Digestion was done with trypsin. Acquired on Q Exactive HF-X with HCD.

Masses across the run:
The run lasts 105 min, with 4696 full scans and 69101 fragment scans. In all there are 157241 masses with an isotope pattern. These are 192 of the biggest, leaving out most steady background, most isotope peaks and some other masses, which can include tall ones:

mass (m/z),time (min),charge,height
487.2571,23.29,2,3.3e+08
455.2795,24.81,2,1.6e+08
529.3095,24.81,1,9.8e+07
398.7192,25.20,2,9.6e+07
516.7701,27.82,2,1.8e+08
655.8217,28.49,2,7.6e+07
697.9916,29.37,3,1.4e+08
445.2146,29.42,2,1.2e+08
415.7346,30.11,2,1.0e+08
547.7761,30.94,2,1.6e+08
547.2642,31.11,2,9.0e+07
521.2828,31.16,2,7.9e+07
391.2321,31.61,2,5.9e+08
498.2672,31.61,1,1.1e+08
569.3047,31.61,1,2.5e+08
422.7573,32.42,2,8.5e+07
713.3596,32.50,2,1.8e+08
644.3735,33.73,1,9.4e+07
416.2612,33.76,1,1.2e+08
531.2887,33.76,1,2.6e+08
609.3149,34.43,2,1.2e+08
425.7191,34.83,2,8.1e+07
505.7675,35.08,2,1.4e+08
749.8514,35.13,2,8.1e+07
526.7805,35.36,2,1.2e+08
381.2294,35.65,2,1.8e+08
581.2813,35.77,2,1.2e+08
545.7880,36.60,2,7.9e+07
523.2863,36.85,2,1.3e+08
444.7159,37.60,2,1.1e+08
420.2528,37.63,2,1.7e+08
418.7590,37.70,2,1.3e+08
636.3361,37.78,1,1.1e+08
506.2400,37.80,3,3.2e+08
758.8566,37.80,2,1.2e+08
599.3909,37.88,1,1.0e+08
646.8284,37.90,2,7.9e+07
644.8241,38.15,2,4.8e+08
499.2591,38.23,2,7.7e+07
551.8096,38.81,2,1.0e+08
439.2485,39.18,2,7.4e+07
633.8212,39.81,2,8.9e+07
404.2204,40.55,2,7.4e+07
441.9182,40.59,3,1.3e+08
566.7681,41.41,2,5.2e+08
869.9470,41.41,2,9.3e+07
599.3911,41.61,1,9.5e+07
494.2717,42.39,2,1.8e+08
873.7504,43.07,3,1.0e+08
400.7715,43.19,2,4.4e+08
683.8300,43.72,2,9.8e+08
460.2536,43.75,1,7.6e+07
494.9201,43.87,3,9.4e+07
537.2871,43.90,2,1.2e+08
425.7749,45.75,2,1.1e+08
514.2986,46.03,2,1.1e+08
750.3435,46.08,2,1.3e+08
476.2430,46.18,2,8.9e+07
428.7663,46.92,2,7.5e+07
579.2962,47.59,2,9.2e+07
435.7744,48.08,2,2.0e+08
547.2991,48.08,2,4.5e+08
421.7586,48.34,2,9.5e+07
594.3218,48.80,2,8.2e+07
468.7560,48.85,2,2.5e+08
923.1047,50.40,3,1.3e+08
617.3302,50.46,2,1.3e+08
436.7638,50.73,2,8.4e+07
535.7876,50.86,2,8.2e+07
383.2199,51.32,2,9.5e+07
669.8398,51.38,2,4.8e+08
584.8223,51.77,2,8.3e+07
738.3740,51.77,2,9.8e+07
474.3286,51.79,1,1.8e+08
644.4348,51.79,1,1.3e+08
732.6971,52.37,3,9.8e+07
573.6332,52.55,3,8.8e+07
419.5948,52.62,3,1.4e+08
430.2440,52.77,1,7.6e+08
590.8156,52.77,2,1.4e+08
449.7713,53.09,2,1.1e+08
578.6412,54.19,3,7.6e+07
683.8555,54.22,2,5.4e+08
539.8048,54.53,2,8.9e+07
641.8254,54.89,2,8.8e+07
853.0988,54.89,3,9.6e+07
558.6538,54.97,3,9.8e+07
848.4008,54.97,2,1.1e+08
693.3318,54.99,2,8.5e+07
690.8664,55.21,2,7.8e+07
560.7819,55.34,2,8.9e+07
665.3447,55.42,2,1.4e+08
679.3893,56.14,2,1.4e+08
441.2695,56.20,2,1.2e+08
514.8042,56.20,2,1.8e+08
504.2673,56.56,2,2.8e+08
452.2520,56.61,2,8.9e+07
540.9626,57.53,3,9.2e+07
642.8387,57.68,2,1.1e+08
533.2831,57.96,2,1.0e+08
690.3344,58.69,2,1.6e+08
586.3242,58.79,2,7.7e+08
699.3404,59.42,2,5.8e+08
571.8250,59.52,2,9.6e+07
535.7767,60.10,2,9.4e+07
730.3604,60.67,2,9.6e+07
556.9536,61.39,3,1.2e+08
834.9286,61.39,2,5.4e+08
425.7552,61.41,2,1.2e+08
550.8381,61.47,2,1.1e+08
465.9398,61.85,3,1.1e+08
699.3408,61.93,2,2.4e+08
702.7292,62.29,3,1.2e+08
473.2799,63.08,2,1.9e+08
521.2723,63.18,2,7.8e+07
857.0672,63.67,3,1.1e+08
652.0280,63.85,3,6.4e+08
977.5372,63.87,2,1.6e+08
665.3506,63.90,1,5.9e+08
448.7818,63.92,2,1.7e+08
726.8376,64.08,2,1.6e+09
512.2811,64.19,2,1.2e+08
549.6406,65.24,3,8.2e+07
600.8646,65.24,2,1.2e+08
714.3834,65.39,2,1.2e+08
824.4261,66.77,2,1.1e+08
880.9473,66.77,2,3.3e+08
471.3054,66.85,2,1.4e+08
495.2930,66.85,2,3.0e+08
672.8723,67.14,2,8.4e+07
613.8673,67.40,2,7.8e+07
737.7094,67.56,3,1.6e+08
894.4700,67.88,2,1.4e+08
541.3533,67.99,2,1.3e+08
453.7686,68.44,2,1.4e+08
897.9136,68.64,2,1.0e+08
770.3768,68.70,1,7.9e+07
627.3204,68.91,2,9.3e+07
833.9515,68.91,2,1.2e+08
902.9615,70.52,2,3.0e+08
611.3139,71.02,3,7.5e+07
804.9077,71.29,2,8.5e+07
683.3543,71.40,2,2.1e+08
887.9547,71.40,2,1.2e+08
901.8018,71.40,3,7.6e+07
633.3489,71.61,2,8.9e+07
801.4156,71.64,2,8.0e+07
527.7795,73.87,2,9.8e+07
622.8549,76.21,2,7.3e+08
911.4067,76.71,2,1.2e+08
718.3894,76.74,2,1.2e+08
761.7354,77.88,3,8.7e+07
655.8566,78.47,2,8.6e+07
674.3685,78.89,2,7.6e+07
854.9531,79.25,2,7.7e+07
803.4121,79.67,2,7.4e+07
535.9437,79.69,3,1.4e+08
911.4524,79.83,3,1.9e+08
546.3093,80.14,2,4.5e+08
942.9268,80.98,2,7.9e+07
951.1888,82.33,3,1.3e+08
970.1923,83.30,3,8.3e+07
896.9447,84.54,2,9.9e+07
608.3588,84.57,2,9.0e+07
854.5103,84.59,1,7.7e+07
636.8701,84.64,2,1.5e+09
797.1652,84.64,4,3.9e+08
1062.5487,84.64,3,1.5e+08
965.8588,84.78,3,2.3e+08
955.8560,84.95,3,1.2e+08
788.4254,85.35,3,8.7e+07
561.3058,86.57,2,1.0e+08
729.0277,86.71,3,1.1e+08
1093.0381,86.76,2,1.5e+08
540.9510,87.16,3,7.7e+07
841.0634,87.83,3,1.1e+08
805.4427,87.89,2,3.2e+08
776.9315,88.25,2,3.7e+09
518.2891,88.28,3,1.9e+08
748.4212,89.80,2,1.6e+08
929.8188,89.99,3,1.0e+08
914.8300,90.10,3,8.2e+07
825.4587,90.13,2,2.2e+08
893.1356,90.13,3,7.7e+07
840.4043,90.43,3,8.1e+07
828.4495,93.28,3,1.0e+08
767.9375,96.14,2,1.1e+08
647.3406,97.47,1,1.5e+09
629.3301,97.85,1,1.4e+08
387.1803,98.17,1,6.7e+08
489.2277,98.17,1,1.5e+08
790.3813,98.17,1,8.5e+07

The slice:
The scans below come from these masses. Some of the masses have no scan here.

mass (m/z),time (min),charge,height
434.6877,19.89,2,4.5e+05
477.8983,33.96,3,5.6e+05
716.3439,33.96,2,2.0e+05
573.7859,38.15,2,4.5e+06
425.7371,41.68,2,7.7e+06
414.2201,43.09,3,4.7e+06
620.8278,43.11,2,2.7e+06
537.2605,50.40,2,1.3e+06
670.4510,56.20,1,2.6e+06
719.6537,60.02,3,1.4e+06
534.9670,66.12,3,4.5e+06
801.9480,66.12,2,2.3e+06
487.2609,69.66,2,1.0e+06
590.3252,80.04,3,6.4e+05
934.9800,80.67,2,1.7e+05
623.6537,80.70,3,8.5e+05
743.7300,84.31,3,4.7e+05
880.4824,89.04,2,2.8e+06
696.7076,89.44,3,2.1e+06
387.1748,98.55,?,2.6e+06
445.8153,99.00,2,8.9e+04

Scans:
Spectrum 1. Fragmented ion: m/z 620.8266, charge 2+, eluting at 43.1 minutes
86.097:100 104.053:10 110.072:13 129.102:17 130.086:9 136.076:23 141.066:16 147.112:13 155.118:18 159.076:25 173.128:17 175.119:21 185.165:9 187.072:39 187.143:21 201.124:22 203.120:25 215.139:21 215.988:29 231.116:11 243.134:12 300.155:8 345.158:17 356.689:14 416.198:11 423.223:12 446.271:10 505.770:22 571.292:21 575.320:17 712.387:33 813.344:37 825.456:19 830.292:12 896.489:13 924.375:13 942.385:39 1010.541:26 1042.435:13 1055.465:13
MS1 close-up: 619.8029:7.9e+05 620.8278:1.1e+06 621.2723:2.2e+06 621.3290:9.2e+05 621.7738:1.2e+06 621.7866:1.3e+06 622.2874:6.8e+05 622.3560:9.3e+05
Assignments:
ion	m/z
y1	175.12
y4	446.27
y5	575.32
y6^2	356.69
y7	825.46
y8	896.49
y9	1010.54
y9^2	505.77
y10^2	571.29
b2	231.12
b3	345.16
b4	416.20
a2	203.12
int(VT-CO)	173.13
int(VT)	201.12
immonium L/I	86.10
immonium M	104.05
immonium H	110.07
Interpretation: VMNALHEVTAR
Certainty: 0.99

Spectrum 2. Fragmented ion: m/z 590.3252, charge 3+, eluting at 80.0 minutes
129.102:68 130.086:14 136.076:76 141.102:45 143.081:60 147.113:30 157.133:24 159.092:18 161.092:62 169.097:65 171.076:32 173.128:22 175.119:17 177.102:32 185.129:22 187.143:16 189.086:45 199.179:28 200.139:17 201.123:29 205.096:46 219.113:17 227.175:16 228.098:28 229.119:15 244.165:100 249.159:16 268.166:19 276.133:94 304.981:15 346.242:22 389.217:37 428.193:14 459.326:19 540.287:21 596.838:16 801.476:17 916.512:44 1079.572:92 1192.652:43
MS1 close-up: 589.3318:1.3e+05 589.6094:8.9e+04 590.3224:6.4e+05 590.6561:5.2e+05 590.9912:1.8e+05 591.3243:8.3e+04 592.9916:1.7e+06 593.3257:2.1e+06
Assignments:
ion	m/z
y1	147.11
y3	346.24
y4	459.33
y7	801.48
y8	916.51
y9	1079.57
y9^2	540.29
y10	1192.65
y10^2	596.84
b2	189.09
y1-H2O	129.10
y1-NH3	130.09
b2-H2O	171.08
b3-H2O	228.10
a2	161.09
int(GFA)	276.13
int(GFAL)	389.22
immonium Y	136.08
Interpretation: STGFALIYDNLDIAKK
Certainty: 0.90

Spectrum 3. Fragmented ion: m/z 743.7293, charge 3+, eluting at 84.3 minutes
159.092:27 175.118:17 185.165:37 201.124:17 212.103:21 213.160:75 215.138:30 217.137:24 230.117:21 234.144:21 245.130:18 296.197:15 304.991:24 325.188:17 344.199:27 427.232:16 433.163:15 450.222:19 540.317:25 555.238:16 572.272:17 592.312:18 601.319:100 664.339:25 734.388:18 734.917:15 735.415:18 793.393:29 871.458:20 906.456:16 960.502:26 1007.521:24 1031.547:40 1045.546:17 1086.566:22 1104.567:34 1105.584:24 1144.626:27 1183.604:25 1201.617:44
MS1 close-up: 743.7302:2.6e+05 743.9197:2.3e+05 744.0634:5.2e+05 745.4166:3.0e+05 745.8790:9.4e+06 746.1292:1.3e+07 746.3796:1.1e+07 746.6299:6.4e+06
Assignments: nothing assigned
Interpretation: no reliable match

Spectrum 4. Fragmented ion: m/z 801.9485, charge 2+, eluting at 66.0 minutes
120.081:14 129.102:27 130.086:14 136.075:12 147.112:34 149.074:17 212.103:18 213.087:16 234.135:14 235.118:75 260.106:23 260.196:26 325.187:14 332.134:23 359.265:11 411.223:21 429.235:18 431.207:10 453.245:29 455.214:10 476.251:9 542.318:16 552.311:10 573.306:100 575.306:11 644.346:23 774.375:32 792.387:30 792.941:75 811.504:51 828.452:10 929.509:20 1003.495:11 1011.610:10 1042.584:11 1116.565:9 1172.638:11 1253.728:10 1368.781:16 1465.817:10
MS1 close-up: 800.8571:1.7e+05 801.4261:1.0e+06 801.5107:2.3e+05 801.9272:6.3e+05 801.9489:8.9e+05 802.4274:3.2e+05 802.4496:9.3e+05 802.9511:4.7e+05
Assignments:
ion	m/z
y1	147.11
y2	260.20
y3	359.27
y7	811.50
y9	1011.61
y11	1253.73
y12	1368.78
y13	1465.82
b2	235.12
b7	792.39
b9	1003.50
b10	1116.57
y1-H2O	129.10
y1-NH3	130.09
b3-H2O	332.13
b7-H2O	774.38
p-H2O^2	792.94
int(PN)	212.10
int(PD)	213.09
int(PNL)	325.19
int(PNLQ)	453.25
int(PDLE)	455.21
int(PNLQV)	552.31
Interpretation: HPDLETVPNLQVIK
Certainty: 0.99

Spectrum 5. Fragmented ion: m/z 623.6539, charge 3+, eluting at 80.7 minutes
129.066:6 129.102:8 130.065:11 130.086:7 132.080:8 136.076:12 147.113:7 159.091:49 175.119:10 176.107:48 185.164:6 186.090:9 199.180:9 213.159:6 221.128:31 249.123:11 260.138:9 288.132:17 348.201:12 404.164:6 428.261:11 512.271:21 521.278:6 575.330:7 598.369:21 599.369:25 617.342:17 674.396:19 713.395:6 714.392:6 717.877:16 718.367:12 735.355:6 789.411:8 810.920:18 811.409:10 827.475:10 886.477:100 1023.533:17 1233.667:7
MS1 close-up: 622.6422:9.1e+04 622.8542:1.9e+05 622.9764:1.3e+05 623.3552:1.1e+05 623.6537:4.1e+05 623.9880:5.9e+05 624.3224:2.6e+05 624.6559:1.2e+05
Assignments:
ion	m/z
y1	175.12
y4	428.26
y5	575.33
y6	674.40
y8	886.48
y9	1023.53
y9^2	512.27
y11	1233.67
y11^2	617.34
y13^2	717.88
y14^2	810.92
b2	249.12
a2	221.13
int(TW-CO)	260.14
int(TW)	288.13
int(PLH)	348.20
immonium W	159.09
Interpretation: FTWSNPLHPDVFPGVR
Certainty: 0.99

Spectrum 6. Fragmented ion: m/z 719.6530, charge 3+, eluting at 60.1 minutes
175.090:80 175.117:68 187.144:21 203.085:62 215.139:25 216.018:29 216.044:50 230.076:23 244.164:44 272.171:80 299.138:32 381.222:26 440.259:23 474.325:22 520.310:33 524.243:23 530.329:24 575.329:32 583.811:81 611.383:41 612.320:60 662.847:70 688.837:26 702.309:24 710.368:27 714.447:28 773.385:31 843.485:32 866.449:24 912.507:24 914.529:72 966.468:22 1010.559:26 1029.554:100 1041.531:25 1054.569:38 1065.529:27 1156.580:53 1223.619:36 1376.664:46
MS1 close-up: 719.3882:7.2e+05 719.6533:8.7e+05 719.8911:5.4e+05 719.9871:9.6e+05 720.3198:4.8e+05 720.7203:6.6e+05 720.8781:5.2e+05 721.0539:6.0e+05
Assignments:
ion	m/z
y3^2	187.14
y4	474.33
y5	611.38
y8	912.51
y10	1156.58
y12	1376.66
y12^2	688.84
b2	203.09
a2	175.09
Interpretation: MAANDDYGYDEDSVHTLLK
Certainty: 0.90

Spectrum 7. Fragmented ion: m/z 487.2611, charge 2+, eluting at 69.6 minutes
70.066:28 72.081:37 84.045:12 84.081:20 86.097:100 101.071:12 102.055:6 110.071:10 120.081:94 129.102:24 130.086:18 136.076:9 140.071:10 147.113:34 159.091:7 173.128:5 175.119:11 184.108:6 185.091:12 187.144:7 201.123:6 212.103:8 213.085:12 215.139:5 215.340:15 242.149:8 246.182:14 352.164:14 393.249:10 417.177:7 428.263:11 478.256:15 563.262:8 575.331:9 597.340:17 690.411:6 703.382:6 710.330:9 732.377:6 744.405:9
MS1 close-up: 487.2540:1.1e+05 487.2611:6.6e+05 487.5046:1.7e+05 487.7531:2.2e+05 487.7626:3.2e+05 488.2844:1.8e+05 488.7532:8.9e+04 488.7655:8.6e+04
Assignments:
ion	m/z
y1	147.11
y2	246.18
y3	393.25
y5	597.34
y6	744.41
y1-H2O	129.10
y1-NH3	130.09
b2-H2O	212.10
b2-NH3	213.09
b4-NH3	417.18
b5-H2O	563.26
b6-H2O	710.33
a1	101.07
p-H2O^2	478.26
int(FGF)	352.16
immonium V	72.08
immonium Q-NH3	84.05
immonium K-NH3	84.08
immonium F	120.08
Interpretation: QTFGFFVK
Certainty: 0.99

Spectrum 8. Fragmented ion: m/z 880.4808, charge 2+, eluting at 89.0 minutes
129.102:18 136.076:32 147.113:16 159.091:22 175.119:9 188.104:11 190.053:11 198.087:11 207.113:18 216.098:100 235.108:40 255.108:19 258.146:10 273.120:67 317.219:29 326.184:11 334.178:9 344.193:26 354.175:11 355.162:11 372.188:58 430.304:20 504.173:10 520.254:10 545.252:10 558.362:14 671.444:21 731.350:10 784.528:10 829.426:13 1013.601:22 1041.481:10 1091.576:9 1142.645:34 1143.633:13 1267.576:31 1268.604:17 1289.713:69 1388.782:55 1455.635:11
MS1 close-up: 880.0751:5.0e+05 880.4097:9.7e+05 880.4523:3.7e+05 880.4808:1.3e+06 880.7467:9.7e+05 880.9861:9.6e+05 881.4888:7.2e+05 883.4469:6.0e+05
Assignments:
ion	m/z
y1	147.11
y3	317.22
y4	430.30
y5	558.36
y6	671.44
y7	784.53
y9	1013.60
y10	1142.65
y11	1289.71
y12	1388.78
b2	216.10
b3	273.12
b4	372.19
y1-H2O	129.10
b2-H2O	198.09
b3-H2O	255.11
b4-H2O	354.18
b4-NH3	355.16
a2	188.10
a4	344.19
int(TGV)	258.15
Interpretation: NTGVVFENDILQIGLK
Certainty: 0.99
Another precursor seems to contribute: YAVWFGGSMLASTPEFYSVC[+57.0215]HTK [z=3] - b2 235.11, b3 334.18, b4 520.25, y4 545.25, y6 731.35, y8 1041.48, y10 1267.58

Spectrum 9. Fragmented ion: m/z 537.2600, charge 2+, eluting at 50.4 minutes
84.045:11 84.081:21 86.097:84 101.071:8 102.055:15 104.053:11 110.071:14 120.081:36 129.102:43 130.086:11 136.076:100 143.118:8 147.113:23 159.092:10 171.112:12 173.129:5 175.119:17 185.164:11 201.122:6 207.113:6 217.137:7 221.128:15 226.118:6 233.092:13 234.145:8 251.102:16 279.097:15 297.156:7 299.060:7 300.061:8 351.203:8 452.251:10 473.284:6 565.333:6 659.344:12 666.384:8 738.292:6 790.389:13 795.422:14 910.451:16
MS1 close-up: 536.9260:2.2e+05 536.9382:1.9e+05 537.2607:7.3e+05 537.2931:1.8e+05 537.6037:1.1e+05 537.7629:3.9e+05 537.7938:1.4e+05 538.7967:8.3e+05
Assignments:
ion	m/z
y1	147.11
y3	351.20
y4	452.25
y5	565.33
y6	666.38
y7	795.42
y8	910.45
b2	279.10
y1-H2O	129.10
y1-NH3	130.09
a2	251.10
immonium E-H2O	84.05
immonium K-NH3	84.08
immonium L/I	86.10
immonium E	102.06
immonium F	120.08
immonium Y	136.08
Interpretation: YDETLTGFK
Certainty: 0.99

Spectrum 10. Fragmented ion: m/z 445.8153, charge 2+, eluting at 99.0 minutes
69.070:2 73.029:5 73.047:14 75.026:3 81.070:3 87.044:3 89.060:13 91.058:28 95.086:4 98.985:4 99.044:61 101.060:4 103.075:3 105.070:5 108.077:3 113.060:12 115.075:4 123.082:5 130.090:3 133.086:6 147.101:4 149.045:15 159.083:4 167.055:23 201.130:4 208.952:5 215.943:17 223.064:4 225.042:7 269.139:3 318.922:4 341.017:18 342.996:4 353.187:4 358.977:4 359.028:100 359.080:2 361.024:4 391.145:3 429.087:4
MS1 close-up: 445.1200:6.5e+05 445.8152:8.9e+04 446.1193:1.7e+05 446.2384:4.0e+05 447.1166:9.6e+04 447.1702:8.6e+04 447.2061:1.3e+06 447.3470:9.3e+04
Assignments: nothing assigned
Interpretation: no reliable match

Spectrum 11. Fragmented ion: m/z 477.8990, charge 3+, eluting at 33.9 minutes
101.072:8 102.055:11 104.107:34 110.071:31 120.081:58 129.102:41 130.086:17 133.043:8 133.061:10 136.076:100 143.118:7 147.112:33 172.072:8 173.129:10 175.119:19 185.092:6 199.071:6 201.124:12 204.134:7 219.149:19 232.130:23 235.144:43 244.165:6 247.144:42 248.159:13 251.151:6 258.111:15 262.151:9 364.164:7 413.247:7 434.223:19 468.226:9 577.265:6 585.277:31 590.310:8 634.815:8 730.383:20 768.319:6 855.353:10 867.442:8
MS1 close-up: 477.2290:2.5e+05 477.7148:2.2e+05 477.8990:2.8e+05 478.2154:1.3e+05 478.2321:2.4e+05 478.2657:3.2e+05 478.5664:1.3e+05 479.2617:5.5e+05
Assignments:
ion	m/z
y1	175.12
y7	730.38
y8	867.44
y8^2	434.22
y11^2	585.28
y12^2	634.82
y4-NH3	413.25
b8-H2O	855.35
a2	235.14
immonium E	102.06
immonium H	110.07
immonium Y	136.08
Interpretation: YVGNMHGNEVVGR
Certainty: 0.90

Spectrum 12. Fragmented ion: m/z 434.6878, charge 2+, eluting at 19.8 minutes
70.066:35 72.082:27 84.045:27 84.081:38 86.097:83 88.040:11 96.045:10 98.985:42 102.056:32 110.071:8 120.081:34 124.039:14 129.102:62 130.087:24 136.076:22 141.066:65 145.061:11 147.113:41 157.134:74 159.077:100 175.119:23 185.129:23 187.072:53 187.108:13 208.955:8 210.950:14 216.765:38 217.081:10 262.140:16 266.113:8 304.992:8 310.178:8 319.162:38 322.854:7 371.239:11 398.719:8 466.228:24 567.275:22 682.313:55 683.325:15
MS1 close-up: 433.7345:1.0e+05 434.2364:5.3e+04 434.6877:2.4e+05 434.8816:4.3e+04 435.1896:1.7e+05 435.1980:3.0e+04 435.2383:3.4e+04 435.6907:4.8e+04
Assignments:
ion	m/z
y1	147.11
y2	262.14
y3	319.16
y4	466.23
y5	567.28
b2	187.07
y1-H2O	129.10
y1-NH3	130.09
a2	159.08
immonium E-H2O	84.05
immonium K-NH3	84.08
immonium D	88.04
immonium E	102.06
immonium F	120.08
Interpretation: GEDTFGDK
Certainty: 0.99

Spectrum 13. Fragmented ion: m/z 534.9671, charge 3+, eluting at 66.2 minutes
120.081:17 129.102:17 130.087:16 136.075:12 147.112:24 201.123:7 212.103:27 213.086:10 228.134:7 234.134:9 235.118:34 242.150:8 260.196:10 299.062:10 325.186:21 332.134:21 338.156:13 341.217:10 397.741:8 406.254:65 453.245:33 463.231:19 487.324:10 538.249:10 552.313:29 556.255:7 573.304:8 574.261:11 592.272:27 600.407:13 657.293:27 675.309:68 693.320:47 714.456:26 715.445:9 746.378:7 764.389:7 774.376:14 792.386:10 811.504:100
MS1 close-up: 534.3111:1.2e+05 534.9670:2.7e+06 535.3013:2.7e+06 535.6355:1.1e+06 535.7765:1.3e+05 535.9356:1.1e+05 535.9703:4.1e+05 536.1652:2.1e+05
Same neutral mass as scan 4, in a different charge state and at about the same time. The peaks in common include scan 4's b2, b7, y1, y2 and y7.
Assignments:
ion	m/z
y1	147.11
y2	260.20
y4	487.32
y5	600.41
y6	714.46
y7	811.50
y7^2	406.25
b2	235.12
b4	463.23
b5	592.27
b6	693.32
b7	792.39
y1-H2O	129.10
y1-NH3	130.09
y7-NH3^2	397.74
b3-H2O	332.13
b5-H2O	574.26
b6-H2O	675.31
b6-H2O^2	338.16
b7-H2O	774.38
a7	764.39
int(TV)	201.12
int(PN)	212.10
int(PD)	213.09
int(NL)	228.13
int(LQ)	242.15
int(PNL)	325.19
int(LQV)	341.22
int(PNLQ)	453.25
int(PNLQV)	552.31
Interpretation: HPDLETVPNLQVIK
Certainty: 0.99

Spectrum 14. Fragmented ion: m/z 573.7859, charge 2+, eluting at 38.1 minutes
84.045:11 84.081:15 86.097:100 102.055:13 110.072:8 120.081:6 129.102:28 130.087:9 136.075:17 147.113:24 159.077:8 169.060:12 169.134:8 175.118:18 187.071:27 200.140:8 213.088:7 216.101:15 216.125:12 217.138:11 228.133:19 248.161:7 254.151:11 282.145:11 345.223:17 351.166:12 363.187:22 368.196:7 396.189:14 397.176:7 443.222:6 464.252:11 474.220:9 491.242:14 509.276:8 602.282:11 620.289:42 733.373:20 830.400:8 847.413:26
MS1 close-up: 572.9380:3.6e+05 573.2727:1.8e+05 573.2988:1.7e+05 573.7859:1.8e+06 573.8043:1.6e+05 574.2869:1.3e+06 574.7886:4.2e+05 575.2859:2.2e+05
Assignments:
ion	m/z
y1	147.11
y3	363.19
y4	491.24
y5	620.29
y6	733.37
y7	847.41
b2	187.07
y1-H2O	129.10
y1-NH3	130.09
y4-NH3	474.22
y5-H2O	602.28
b2-H2O	169.06
b3-H2O	282.15
b4-H2O	396.19
b4-NH3	397.18
b5-H2O	509.28
a1	102.06
a2	159.08
int(LN-CO)	200.14
int(LN)	228.13
immonium E-H2O	84.05
immonium K-NH3	84.08
immonium L/I	86.10
Interpretation: EGLNIEQSEK
Certainty: 0.99

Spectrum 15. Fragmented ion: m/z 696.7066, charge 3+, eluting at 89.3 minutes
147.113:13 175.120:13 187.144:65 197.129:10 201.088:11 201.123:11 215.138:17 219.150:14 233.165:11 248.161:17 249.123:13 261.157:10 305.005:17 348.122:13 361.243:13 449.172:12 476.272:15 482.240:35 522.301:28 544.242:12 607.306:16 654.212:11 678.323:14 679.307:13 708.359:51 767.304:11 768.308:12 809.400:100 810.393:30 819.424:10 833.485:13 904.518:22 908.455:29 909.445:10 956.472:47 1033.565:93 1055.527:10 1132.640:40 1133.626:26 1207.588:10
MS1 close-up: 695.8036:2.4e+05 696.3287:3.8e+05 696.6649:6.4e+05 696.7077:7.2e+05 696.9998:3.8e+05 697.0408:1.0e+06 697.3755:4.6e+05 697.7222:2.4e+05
Assignments:
ion	m/z
y1	147.11
y2	248.16
y3	361.24
y4	476.27
y5	607.31
y6	708.36
y7	809.40
y8	956.47
y9	1055.53
b2	215.14
b5	522.30
b8	833.49
b9	904.52
b10	1033.57
b11	1132.64
b2-H2O	197.13
a2	187.14
int(AE)	201.09
int(FT)	249.12
int(TMD)	348.12
Interpretation: TIGIHPTIAEVFTTMDITK
Certainty: 0.99

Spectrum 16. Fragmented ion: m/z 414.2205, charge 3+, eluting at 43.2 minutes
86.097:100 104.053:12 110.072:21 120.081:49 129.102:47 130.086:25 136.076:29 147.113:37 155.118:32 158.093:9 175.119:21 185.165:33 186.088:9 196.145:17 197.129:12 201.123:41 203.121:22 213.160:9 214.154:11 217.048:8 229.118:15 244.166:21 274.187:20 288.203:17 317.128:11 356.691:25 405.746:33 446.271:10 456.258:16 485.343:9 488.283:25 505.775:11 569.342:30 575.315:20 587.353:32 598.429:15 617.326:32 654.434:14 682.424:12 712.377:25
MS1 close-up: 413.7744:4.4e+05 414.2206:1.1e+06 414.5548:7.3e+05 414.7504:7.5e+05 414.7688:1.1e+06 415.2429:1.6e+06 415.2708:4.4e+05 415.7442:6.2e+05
The same neutral mass as scan 1, in a different charge state and at about the same time. The peaks in common include scan 1's y1, y4, y5, y6^2 and y9^2.
Assignments:
ion	m/z
y1	175.12
y4	446.27
y5	575.32
y6	712.38
y6^2	356.69
y9^2	505.78
y1-NH3	158.09
a2	203.12
int(MNA)	317.13
immonium L/I	86.10
immonium M	104.05
immonium H	110.07
Interpretation: VMNALHEVTAR
Certainty: 0.99

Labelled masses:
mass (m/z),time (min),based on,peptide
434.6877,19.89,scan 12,GEDTFGDK
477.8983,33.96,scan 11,YVGNMHGNEVVGR
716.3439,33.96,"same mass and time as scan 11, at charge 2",YVGNMHGNEVVGR
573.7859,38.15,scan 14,EGLNIEQSEK
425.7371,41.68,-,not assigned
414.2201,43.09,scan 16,VMNALHEVTAR
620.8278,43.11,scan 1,VMNALHEVTAR
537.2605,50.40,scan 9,YDETLTGFK
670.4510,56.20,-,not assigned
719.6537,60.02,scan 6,MAANDDYGYDEDSVHTLLK
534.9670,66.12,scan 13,HPDLETVPNLQVIK
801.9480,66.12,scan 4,HPDLETVPNLQVIK
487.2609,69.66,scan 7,QTFGFFVK
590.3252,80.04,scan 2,STGFALIYDNLDIAKK
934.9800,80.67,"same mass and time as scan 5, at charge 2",FTWSNPLHPDVFPGVR
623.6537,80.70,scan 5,FTWSNPLHPDVFPGVR
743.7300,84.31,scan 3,not assigned
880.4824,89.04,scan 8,NTGVVFENDILQIGLK
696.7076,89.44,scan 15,TIGIHPTIAEVFTTMDITK
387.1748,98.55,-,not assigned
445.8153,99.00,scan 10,not assigned